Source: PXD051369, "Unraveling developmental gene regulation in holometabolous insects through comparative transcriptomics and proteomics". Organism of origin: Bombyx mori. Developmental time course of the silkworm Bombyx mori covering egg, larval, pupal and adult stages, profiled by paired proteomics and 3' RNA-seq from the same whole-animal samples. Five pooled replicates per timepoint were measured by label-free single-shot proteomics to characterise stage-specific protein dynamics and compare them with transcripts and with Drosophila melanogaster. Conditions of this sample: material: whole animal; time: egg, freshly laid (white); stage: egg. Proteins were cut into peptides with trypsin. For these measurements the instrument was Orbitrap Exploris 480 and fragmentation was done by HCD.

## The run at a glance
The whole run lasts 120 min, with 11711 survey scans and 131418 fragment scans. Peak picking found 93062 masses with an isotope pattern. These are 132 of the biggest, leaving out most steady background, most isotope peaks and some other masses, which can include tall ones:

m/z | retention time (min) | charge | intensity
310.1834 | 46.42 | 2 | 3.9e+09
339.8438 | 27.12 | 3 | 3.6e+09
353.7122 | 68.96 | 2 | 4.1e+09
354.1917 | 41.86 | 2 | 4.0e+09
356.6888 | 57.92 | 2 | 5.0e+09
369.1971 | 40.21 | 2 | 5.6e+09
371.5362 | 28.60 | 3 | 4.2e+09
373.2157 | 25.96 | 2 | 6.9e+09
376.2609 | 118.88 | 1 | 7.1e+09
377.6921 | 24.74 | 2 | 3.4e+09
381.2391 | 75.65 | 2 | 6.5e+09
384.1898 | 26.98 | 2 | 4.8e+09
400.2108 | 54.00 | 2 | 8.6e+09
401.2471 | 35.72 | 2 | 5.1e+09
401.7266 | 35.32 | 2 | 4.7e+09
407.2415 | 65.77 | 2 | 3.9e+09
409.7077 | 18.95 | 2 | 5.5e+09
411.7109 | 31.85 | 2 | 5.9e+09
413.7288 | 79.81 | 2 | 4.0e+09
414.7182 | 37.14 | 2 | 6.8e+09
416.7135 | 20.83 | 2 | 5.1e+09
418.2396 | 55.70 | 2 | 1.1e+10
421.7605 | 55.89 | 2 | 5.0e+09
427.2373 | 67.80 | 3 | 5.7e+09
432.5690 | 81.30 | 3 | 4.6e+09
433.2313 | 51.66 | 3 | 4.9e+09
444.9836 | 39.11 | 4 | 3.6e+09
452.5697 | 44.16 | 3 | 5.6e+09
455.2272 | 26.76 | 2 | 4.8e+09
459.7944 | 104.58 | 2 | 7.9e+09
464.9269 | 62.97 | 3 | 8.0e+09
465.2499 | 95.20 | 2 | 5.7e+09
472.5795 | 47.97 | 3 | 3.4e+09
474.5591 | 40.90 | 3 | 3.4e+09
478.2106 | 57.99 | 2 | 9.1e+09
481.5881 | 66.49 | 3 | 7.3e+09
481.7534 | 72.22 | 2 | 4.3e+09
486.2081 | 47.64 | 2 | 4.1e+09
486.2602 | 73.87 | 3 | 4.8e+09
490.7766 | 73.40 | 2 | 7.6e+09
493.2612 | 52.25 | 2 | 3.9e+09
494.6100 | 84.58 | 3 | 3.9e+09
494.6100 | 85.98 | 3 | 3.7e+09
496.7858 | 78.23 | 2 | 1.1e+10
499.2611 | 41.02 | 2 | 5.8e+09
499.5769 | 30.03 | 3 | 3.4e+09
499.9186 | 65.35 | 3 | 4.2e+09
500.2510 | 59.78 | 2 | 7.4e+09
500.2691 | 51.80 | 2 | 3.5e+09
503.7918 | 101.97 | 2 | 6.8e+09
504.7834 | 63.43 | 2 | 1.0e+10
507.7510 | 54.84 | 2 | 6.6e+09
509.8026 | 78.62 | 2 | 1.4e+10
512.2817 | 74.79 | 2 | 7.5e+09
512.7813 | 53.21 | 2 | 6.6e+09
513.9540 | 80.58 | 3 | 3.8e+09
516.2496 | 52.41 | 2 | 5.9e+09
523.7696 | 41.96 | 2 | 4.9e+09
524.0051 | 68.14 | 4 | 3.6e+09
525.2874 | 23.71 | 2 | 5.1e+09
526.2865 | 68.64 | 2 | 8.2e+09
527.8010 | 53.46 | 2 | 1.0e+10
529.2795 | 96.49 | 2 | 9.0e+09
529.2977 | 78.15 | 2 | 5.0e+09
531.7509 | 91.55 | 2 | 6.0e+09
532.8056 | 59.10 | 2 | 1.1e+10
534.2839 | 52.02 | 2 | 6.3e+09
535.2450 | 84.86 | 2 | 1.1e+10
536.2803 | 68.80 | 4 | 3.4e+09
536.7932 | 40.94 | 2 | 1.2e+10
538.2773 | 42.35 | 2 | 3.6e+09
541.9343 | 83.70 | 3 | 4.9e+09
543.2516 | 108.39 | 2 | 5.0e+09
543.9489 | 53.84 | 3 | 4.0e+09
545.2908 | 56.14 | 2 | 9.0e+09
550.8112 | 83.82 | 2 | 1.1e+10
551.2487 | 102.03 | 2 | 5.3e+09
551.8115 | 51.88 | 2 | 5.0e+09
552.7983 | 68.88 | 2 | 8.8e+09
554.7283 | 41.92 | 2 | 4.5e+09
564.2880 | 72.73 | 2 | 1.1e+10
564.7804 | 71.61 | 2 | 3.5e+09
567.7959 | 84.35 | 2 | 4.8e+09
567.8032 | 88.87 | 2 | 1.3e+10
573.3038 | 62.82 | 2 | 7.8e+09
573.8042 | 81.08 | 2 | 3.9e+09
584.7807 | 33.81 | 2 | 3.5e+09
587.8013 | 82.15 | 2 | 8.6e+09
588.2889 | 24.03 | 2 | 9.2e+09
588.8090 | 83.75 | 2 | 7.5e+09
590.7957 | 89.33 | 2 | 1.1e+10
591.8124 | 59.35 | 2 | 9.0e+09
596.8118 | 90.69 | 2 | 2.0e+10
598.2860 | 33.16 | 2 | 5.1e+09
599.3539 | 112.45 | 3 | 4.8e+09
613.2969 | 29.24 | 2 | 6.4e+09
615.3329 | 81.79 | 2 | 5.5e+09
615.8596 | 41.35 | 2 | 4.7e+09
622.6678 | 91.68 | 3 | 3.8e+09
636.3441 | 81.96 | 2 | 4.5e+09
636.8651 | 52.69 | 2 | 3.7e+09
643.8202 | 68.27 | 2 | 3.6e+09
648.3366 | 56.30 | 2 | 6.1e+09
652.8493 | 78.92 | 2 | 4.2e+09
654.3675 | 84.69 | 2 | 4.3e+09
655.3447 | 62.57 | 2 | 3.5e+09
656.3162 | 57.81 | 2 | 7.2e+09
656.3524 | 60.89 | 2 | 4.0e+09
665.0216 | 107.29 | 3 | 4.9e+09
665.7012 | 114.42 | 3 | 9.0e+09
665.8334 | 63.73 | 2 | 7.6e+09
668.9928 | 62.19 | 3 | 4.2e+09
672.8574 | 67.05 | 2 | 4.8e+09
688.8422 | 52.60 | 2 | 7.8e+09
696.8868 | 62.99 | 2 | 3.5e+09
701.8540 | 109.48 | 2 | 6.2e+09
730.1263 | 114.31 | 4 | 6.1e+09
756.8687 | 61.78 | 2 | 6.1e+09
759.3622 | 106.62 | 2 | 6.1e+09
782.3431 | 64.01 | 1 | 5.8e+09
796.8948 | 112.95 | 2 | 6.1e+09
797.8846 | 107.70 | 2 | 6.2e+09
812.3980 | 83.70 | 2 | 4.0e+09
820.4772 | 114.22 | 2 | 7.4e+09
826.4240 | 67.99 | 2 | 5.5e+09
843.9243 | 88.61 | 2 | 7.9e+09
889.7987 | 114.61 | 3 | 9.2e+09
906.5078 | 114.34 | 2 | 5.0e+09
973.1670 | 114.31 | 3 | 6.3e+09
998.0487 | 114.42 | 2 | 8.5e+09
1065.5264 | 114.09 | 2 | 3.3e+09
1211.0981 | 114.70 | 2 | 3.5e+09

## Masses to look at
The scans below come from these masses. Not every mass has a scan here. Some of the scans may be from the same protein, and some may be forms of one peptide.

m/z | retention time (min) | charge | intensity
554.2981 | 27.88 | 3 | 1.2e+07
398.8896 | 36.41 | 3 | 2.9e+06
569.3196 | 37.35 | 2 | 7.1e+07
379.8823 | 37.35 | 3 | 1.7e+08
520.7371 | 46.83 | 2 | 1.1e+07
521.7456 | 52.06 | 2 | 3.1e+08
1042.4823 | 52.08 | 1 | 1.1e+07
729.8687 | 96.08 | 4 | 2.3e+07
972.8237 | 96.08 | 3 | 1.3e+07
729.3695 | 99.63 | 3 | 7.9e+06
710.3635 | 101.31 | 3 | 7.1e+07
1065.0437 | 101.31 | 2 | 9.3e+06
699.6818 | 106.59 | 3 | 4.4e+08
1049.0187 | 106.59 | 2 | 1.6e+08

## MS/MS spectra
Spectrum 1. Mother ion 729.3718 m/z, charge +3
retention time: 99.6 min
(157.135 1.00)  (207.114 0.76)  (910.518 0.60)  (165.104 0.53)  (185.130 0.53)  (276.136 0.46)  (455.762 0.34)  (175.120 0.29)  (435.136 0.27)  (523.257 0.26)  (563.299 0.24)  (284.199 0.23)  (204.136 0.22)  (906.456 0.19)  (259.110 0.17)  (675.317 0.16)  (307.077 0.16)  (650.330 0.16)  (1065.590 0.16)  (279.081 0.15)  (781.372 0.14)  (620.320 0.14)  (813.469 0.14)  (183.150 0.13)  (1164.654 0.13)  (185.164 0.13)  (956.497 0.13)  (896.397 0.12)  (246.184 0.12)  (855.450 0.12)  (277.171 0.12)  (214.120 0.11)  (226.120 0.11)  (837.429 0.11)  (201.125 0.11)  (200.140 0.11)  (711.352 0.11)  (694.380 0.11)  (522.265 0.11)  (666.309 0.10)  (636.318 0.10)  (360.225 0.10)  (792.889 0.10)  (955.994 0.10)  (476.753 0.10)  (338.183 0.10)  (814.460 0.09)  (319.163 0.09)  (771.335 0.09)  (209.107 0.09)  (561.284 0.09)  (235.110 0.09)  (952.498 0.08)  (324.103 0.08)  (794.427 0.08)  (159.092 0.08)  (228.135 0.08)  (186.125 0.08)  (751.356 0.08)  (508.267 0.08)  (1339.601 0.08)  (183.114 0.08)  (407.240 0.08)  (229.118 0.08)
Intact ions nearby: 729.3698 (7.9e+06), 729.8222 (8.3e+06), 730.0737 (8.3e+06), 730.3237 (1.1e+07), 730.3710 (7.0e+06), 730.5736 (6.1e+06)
Explained peaks:
246.184,y2 +VK
360.225,y3 +N
906.456,y15++
955.994,y16++ +V
276.136,b2 +FQ
792.889,b13++
259.110,b2-NH3
561.284,b9-NH3++
956.497,y16++ M+1
Best candidate: FQVNIDVQH(+57.02)FSPDEINVK
How sure: 20%
Other possibilities: FQVNIDVQHFSPD(+57.02)EINVK (prob. 5%)
The site of the modification is ambiguous.
Source protein: SHSP domain-containing protein (101736652, A0A8R1WFA8), if the peptide is right

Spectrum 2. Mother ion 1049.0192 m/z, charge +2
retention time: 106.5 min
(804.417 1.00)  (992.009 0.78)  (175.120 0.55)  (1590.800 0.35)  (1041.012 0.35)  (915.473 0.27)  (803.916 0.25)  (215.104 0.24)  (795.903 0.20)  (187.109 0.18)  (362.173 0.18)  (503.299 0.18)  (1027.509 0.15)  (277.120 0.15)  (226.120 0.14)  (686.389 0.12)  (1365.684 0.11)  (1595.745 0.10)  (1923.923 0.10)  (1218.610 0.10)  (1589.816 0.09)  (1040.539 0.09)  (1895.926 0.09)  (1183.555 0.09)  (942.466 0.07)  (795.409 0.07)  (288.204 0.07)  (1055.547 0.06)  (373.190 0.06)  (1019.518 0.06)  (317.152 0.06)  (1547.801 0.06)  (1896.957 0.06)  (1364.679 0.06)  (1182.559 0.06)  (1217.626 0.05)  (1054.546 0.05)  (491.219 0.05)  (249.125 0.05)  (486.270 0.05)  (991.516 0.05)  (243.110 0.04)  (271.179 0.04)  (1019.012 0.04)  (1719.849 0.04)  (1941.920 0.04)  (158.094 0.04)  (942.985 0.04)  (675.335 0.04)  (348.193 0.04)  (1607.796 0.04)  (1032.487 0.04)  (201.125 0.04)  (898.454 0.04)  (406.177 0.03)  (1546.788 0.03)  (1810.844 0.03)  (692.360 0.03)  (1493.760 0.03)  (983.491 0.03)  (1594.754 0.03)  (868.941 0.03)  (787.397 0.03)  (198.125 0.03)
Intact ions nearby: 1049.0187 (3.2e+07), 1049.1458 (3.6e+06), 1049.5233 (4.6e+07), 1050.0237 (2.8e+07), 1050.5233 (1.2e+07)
Explained peaks:
175.120,y1 +R
288.204,y2 +L
503.299,y4 +NT
915.473,y7 +PWE
803.916,y12++
991.516,y15++ +VFE
215.104,b2 +DV
362.173,b3 +F
491.219,b4 +E
1182.559,b9
1594.754,b12 +PWE
158.094,y1-NH3
271.179,y2-NH3
486.270,y4-NH3
898.454,y7-NH3
1054.546,y8-NH3
1217.626,y9-NH3
1364.679,y10-NH3
1589.816,y12-NH3
795.409,y12-NH3++
187.109,a2
373.190,int PQF
692.360,int PQFYR
1055.547,y8-NH3 M+1
Best candidate: DVFEPQFYRPWENTLR
How sure: 99%
Source protein: SHSP domain-containing protein (101736652, A0A8R1WFA8)

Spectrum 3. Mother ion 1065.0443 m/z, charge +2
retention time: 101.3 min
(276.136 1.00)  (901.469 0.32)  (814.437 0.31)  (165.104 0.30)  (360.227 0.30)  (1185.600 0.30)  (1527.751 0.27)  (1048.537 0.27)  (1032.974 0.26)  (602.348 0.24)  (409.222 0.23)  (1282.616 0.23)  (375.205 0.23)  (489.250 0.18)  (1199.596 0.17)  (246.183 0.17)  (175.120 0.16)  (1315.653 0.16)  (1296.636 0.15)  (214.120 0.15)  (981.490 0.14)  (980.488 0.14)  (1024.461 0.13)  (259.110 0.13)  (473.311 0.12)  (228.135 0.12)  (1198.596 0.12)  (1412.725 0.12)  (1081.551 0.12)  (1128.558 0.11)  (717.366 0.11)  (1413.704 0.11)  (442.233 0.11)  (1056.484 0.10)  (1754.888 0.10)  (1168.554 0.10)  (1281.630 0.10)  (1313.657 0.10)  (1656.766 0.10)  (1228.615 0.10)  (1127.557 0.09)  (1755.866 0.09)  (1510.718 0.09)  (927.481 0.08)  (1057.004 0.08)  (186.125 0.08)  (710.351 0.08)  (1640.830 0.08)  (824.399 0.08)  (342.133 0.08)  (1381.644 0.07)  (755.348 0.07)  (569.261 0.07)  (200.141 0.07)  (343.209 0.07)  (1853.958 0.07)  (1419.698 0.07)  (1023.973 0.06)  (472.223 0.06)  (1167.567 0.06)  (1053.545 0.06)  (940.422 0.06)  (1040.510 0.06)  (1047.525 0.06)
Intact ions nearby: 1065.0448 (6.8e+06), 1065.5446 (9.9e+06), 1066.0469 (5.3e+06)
Explained peaks:
246.183,y2 +VK
360.227,y3 +N
473.311,y4 +I
814.437,y7 +PDE
901.469,y8 +S
1048.537,y9 +F
1185.600,y10 +H
1313.657,y11 +Q
1412.725,y12 +V
1640.830,y14 +ID
1754.888,y15 +N
1853.958,y16 +V
927.481,y16++
276.136,b2 +FQ
375.205,b3 +V
489.250,b4 +N
717.366,b6 +ID
1081.551,b9 +VQH
1228.615,b10 +F
1315.653,b11 +S
1656.766,b14 +PDE
1296.636,y11-NH3
259.110,b2-NH3
472.223,b4-NH3
1510.718,b13-NH3
186.125,int VN-CO
200.141,int QV-CO
214.120,int VN
228.135,int QV
342.133,int PDE
442.233,int VNID
569.261,int PDEIN
Best candidate: FQVNIDVQHFSPDEINVK
How sure: 99%
Source protein: SHSP domain-containing protein (101736652, A0A8R1WFA8)

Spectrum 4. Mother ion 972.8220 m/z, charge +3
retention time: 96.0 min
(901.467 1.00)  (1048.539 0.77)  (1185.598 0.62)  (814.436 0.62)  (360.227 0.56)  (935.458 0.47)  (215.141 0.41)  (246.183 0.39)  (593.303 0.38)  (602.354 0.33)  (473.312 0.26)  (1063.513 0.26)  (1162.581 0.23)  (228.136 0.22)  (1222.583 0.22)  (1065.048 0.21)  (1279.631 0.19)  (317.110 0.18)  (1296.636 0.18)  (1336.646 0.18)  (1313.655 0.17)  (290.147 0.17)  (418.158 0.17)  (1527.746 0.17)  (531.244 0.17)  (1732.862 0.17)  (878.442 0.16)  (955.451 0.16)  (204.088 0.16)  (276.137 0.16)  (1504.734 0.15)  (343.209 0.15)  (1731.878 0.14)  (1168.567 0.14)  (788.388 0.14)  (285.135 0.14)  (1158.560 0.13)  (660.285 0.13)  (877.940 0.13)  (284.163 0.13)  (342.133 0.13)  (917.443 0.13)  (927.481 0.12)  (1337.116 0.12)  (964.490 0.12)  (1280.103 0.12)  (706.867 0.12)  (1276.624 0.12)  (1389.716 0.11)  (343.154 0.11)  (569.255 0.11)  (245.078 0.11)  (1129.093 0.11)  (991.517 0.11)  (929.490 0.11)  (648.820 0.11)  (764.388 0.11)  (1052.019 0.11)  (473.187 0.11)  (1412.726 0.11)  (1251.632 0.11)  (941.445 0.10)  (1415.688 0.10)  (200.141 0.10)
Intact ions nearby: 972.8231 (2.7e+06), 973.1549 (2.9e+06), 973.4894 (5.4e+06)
Relative to scan 3, the neutral mass is about 787.37 Da heavier. Recurring here: that scan's y4, y7, y8, y9, y10, y11, y12 and y16++. Moved by the same mass: scan 3's b2 to 1063.513 (b9 here), b3 to 1162.581 (b10 here), b4 to 1276.624 (b11 here), b6 to 1504.734 (b13 here).
Explained peaks:
246.183,y2 +VK
360.227,y3 +N
473.312,y4 +I
602.354,y5 +E
814.436,y7 +PD
901.467,y8 +S
1048.539,y9 +F
1185.598,y10 +H
593.303,y10++
1313.655,y11 +Q
1412.726,y12 +V
706.867,y12++
1527.746,y13 +D
877.940,y15++ +NI
927.481,y16++ +V
991.517,y17++ +Q
1065.048,y18++ +F
1129.093,y19++ +K
215.141,b2 +IT
531.244,b5 +SND
660.285,b6 +E
788.388,b7 +K
935.458,b8 +F
1063.513,b9 +Q
1162.581,b10 +V
1276.624,b11 +N
1389.716,b12 +I
1504.734,b13 +D
1731.878,b15 +VQ
1052.019,b18++ +HFS
1222.583,b21++ +PDE
1168.567,y10-NH3
1296.636,y11-NH3
648.820,y11-NH3++
284.163,b3-H2O
917.443,b8-H2O
200.141,int QV-CO
228.136,int QV
245.078,int DE
276.137,int FQ
285.135,int HF
317.110,int SND
342.133,int PDE
418.158,int TSND
878.442,y15++ M+1
Best candidate: ITSNDEKFQVNIDVQHFSPDEINVK
How sure: 99%
Source protein: SHSP domain-containing protein (101736652, A0A8R1WFA8)

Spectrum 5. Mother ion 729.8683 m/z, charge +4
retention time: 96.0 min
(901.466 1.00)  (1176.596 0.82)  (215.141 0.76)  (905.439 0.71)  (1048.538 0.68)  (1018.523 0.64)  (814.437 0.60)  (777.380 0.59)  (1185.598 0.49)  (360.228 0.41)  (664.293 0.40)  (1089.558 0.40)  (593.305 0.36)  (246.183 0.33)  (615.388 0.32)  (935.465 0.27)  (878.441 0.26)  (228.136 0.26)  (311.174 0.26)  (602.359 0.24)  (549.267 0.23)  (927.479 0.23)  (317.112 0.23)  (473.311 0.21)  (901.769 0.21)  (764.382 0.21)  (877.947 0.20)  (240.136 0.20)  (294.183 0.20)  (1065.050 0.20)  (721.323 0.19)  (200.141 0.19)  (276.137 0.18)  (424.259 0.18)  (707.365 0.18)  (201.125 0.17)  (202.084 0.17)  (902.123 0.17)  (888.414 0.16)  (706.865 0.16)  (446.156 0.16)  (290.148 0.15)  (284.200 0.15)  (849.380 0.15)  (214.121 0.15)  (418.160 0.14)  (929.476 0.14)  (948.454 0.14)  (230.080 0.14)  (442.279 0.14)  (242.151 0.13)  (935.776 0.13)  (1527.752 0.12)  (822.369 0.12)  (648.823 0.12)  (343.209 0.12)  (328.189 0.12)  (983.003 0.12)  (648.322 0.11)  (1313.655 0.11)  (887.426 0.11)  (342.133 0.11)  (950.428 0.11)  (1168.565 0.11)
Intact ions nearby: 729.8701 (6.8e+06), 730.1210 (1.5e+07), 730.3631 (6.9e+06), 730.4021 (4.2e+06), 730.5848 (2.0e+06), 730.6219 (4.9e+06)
The same neutral mass as scan 4, in a different charge state and at about the same time. Recurring here: scan 4's y10, y10++, y11, y12++, y13, y15++, y16++ and y18++.
Explained peaks:
246.183,y2 +VK
360.228,y3 +N
473.311,y4 +I
602.359,y5 +E
814.437,y7 +PD
901.466,y8 +S
1048.538,y9 +F
1185.598,y10 +H
593.305,y10++
1313.655,y11 +Q
706.865,y12++ +V
1527.752,y13 +D
764.382,y13++
877.947,y15++ +NI
927.479,y16++ +V
1065.050,y18++ +FQ
215.141,b2 +IT
935.465,b8
1168.565,y10-NH3
648.322,y11-H2O++
648.823,y11-NH3++
983.003,y17-NH3++
200.141,int QV-CO
202.084,int SN
214.121,int VN
228.136,int QV
230.080,int ND
276.137,int FQ
317.112,int SND
328.189,int IDV
342.133,int PDE
418.160,int TSND
446.156,int SNDE
707.365,y12++ M+1
878.441,y15++ M+1
Best candidate: ITSNDEKFQVNIDVQHFSPDEINVK
How sure: 99%
Source protein: SHSP domain-containing protein (101736652, A0A8R1WFA8)

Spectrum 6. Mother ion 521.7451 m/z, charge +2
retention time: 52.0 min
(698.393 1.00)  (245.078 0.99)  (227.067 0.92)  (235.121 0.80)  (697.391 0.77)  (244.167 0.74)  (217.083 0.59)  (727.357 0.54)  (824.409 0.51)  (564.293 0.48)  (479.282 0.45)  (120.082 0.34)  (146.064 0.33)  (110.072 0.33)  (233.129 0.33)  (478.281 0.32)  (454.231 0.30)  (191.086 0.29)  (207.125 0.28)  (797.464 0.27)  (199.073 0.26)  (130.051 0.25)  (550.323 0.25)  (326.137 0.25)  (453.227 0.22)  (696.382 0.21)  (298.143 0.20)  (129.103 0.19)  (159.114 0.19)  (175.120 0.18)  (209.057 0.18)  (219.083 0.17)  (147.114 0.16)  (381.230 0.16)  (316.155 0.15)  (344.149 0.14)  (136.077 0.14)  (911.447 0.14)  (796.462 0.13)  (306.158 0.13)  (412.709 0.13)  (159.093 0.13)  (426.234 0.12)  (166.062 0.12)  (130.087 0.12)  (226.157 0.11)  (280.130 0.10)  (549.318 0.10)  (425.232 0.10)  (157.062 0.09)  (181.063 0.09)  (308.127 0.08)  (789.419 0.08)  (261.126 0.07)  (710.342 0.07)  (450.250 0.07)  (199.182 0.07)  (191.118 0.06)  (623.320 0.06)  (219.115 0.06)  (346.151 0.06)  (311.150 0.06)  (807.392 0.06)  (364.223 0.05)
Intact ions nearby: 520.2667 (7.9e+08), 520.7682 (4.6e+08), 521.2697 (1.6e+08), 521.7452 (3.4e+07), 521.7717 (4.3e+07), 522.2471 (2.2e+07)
Explained peaks:
175.120,y1 +R
450.250,y3 +QF
564.293,y4 +N
727.357,y5 +Y
824.409,y6 +P
412.709,y6++
911.447,y7 +S
219.083,b2 +MS
807.392,y6-NH3
191.086,a2
120.082,immonium F
136.077,immonium Y
Best candidate: MSPYNQFR
How sure: 99%
Source protein: SHSP domain-containing protein (101736652, A0A8R1WFA8)

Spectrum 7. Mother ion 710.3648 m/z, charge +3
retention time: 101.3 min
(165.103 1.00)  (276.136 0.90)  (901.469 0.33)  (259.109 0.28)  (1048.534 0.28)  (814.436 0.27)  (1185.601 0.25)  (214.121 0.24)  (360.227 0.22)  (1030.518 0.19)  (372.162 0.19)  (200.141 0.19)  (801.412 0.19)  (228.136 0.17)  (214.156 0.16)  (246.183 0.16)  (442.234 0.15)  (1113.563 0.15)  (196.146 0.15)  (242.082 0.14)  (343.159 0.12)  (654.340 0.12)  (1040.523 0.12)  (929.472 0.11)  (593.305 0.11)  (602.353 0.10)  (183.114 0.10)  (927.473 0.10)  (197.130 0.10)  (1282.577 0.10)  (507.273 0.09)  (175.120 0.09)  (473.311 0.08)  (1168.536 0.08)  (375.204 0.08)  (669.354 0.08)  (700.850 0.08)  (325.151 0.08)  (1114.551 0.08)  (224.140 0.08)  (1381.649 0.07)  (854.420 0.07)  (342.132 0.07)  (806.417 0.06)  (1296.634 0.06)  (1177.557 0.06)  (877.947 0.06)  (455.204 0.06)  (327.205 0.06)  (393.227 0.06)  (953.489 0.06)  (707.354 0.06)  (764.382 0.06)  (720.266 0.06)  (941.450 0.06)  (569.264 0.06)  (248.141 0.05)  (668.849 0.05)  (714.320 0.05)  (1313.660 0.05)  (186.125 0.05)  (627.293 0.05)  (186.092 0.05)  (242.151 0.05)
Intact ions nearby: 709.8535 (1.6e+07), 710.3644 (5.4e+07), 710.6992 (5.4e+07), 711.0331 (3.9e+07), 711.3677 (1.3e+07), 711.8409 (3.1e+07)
The same neutral mass as scan 3, in a different charge state and at about the same time. Shared peaks include scan 3's y3, y4, y7, y8, y9, y10, y11 and y16++.
Explained peaks:
246.183,y2 +VK
360.227,y3 +N
473.311,y4 +I
602.353,y5 +E
814.436,y7 +PD
901.469,y8 +S
1048.534,y9 +F
1185.601,y10 +H
593.305,y10++
1313.660,y11 +Q
764.382,y13++ +DV
877.947,y15++ +NI
927.473,y16++ +V
276.136,b2 +FQ
375.204,b3 +V
442.234,y8-H2O++
1030.518,y9-H2O
1296.634,y11-NH3
259.109,b2-NH3
248.141,a2
186.125,int VN-CO
200.141,int QV-CO
214.121,int VN
228.136,int QV
327.205,int VNI
342.132,int PDE
569.264,int PDEIN
Best candidate: FQVNIDVQHFSPDEINVK
How sure: 99%
Source protein: SHSP domain-containing protein (101736652, A0A8R1WFA8)
Likely also present: QIM(+15.99)TQFFNFAR, 2+, precursor 709.85. Ions: y1 175.120, b2 242.151, y3 393.227, y4 507.273, y5 654.340, y6 801.412, y7 929.472, y9 1177.557

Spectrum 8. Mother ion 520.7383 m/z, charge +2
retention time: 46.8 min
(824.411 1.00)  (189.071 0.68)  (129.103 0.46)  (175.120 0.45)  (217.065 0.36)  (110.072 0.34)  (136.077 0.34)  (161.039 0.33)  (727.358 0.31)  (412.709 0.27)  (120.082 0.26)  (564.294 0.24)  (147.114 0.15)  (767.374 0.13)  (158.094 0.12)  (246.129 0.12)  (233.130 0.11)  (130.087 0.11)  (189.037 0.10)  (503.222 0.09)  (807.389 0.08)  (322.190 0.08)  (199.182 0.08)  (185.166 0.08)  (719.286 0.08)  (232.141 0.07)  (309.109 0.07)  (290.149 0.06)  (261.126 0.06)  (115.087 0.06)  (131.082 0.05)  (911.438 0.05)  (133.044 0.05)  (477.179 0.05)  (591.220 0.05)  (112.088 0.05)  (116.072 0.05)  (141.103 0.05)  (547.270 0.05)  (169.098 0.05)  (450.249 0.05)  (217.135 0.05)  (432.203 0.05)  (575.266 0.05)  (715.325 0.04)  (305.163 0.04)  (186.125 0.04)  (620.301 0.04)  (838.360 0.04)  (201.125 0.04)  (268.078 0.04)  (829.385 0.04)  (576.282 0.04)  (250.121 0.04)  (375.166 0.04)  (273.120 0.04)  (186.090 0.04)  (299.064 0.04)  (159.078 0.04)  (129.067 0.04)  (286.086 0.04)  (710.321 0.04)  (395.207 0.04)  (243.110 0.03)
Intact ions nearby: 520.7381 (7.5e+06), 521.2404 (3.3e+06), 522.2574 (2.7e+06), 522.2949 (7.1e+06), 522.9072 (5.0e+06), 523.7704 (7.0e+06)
Relative to scan 6, the neutral mass is about 2.01 Da lighter. Recurring here: scan 6's y1, y3, y4, y5, y6 and y6++. Shifted by that mass: that scan's b2 to 217.065.
Explained peaks:
175.120,y1 +R
322.190,y2 +F
450.249,y3 +Q
564.294,y4 +N
727.358,y5 +Y
824.411,y6 +P
412.709,y6++
217.065,b2 +M(+15.99)S(-18.01)
477.179,b4 +PY
719.286,b6 +NQ
158.094,y1-NH3
305.163,y2-NH3
547.270,y4-NH3
807.389,y6-NH3
250.121,b3-CH4SO
189.071,a2
233.130,int PY-CO
243.110,int NQ
261.126,int PY
375.166,int PYN
112.088,immonium R-NH3
120.082,immonium F
136.077,immonium Y
Best candidate: M(+15.99)S(-18.01)PYNQFR
How sure: 90%
Source protein: SHSP domain-containing protein (101736652, A0A8R1WFA8)

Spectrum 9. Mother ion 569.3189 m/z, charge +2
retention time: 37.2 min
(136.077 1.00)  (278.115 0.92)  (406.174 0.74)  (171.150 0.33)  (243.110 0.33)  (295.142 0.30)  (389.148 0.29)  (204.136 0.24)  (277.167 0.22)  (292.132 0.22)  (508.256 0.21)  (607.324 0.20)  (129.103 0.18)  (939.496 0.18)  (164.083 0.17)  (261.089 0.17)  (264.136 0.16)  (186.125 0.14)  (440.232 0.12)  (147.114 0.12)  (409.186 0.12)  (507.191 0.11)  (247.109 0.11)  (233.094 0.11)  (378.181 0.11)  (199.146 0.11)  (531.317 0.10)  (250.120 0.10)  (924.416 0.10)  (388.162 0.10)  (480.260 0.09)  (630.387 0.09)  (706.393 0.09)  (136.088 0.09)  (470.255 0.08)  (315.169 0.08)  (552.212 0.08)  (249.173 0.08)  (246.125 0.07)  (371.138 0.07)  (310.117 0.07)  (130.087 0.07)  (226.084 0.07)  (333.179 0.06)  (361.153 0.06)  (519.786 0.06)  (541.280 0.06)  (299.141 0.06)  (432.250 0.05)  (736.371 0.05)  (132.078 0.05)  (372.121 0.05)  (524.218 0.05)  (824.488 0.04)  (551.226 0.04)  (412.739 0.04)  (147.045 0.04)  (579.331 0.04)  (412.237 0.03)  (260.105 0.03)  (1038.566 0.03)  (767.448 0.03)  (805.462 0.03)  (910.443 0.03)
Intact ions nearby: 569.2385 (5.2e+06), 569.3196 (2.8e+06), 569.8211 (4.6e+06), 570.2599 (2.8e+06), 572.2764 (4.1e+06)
Explained peaks:
147.114,y1 +K
204.136,y2 +G
333.179,y3 +E
432.250,y4 +V
531.317,y5 +V
630.387,y6 +V
767.448,y7 +H
412.739,y8++ +G
939.496,y9 +D
470.255,y9++
1038.566,y10 +V
519.786,y10++
199.146,b2 +VV
508.256,b5 +DGH
607.324,b6 +V
706.393,b7 +V
805.462,b8 +V
129.103,y1-H2O
130.087,y1-NH3
186.125,y2-H2O
315.169,y3-H2O
171.150,a2
480.260,a5
579.331,a6
310.117,int DGH
409.186,int VDGH
Best candidate: VVDGHVVVEGK
How sure: 99%
Source protein: SHSP domain-containing protein (101736652, A0A8R1WFA8)

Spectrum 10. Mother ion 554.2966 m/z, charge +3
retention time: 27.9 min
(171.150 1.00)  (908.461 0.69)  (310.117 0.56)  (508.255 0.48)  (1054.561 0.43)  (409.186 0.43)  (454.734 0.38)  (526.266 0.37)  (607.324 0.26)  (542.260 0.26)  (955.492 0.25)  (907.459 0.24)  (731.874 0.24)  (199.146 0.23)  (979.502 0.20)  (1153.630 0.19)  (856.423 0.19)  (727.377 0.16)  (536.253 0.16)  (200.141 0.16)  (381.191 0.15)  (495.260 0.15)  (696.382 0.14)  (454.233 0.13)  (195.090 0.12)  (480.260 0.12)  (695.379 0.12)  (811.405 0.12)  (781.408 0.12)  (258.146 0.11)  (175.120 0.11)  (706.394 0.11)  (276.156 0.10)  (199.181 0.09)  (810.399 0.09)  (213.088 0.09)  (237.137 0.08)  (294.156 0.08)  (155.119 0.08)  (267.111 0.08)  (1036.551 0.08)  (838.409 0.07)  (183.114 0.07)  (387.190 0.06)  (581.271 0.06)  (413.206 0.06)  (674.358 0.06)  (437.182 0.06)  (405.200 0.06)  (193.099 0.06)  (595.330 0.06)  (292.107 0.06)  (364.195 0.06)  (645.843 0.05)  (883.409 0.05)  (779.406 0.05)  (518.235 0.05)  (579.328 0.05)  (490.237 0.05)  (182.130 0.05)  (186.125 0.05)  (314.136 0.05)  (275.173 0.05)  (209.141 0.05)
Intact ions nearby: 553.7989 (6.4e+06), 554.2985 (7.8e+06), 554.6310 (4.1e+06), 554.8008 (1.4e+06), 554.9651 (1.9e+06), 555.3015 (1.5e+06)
Relative to scan 9, this peptide measures about 523.24 Da heavier. The peaks in common include scan 9's b2, b5, b6 and b7. Moved by the same mass: scan 9's y2 to 727.377 (y6 here), y3 to 856.423 (y7 here), y4 to 955.492 (y8 here), y5 to 1054.561 (y9 here), y6 to 1153.630 (y10 here).
Explained peaks:
276.156,y2 +EK
405.200,y3 +E
542.260,y4 +H
727.377,y6 +GK
364.195,y6++
856.423,y7 +E
955.492,y8 +V
1054.561,y9 +V
1153.630,y10 +V
645.843,y11++ +H
674.358,y12++ +G
731.874,y13++ +D
781.408,y14++ +V
199.146,b2 +VV
508.255,b5 +DGH
607.324,b6 +V
706.394,b7 +V
258.146,y2-H2O
387.190,y3-H2O
838.409,y7-H2O
1036.551,y9-H2O
171.150,a2
480.260,a5
579.328,a6
186.125,int GK
195.090,int GH
209.141,int HV-CO
237.137,int HV
267.111,int HE
294.156,int GHV
310.117,int DGH
409.186,int VDGH
Best candidate: VVDGHVVVEGKHEEK
How sure: 99%
Source protein: SHSP domain-containing protein (101736652, A0A8R1WFA8)

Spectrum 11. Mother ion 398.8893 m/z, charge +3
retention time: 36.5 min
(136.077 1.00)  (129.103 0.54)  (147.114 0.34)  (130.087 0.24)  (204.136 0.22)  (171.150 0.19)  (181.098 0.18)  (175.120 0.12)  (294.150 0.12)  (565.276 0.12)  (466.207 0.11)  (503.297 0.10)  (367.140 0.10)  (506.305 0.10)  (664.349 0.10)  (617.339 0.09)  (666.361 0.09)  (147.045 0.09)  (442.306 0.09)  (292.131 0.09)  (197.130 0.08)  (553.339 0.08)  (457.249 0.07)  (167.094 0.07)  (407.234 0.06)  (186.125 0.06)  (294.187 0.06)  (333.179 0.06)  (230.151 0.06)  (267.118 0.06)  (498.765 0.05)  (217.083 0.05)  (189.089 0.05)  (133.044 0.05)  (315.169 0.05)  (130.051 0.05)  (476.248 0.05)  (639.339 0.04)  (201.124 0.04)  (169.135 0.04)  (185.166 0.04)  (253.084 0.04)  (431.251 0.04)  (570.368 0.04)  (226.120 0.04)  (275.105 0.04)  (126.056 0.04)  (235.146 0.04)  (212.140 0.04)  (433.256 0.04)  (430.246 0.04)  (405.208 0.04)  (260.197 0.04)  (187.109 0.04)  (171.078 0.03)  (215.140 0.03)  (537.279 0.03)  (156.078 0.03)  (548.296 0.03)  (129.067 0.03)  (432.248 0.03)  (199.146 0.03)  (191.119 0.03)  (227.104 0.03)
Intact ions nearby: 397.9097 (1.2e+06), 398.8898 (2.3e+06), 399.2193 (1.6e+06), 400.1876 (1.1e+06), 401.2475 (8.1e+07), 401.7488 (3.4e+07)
Compared with scan 9, the neutral mass is about 57.02 Da heavier. The peaks in common include that scan's b2, y1, y2, y3 and y4. Moved by the same mass, divided by the ion's charge: that scan's b5 to 565.276, b6 to 664.349, y9++ to 498.765, y10++ to 548.296.
Explained peaks:
147.114,y1 +K
204.136,y2 +G
333.179,y3 +E
167.094,y3++
432.248,y4 +V
498.765,y9++
548.296,y10++ +V
199.146,b2 +VV
565.276,b5 +DGH(+57.02)
664.349,b6 +V
129.103,y1-H2O
130.087,y1-NH3
186.125,y2-H2O
187.109,y2-NH3
315.169,y3-H2O
171.150,a2
537.279,a5
367.140,int DGH(+57.02)
466.207,int VDGH(+57.02)
Best candidate: VVDGH(+57.02)VVVEGK
How sure: 60%
Other possibilities: VVD(+57.02)GHVVVEGK (prob. 10%)
The site of the modification is ambiguous.
Source protein: SHSP domain-containing protein (101736652, A0A8R1WFA8), if the peptide is right

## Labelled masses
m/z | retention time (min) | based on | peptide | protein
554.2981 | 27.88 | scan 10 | VVDGHVVVEGKHEEK | SHSP domain-containing protein (A0A8R1WFA8)
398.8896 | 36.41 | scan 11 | VVDGH(+57.02)VVVEGK (uncertain) | SHSP domain-containing protein (A0A8R1WFA8), if the peptide is right
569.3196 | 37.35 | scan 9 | VVDGHVVVEGK | SHSP domain-containing protein (A0A8R1WFA8)
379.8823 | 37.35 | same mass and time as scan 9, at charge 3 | VVDGHVVVEGK | SHSP domain-containing protein (A0A8R1WFA8)
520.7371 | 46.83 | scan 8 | M(+15.99)S(-18.01)PYNQFR | SHSP domain-containing protein (A0A8R1WFA8)
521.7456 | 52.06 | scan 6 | MSPYNQFR | SHSP domain-containing protein (A0A8R1WFA8)
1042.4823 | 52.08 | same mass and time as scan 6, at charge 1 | MSPYNQFR | SHSP domain-containing protein (A0A8R1WFA8)
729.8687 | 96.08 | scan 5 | ITSNDEKFQVNIDVQHFSPDEINVK | SHSP domain-containing protein (A0A8R1WFA8)
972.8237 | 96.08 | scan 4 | ITSNDEKFQVNIDVQHFSPDEINVK | SHSP domain-containing protein (A0A8R1WFA8)
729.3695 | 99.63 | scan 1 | FQVNIDVQH(+57.02)FSPDEINVK (only a guess) | SHSP domain-containing protein (A0A8R1WFA8), if the peptide is right
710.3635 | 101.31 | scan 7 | FQVNIDVQHFSPDEINVK | SHSP domain-containing protein (A0A8R1WFA8)
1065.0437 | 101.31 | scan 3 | FQVNIDVQHFSPDEINVK | SHSP domain-containing protein (A0A8R1WFA8)
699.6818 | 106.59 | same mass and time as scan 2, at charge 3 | DVFEPQFYRPWENTLR | SHSP domain-containing protein (A0A8R1WFA8)
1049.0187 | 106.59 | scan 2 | DVFEPQFYRPWENTLR | SHSP domain-containing protein (A0A8R1WFA8)

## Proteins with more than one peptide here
- Scans 2, 3, 4, 5, 6, 7, 8, 9 and 10: 6 peptides of SHSP domain-containing protein (101736652, A0A8R1WFA8). These scans cover residues 44-67 and 95-134 of its 210 residues. Scans 1 and 11 may belong here too.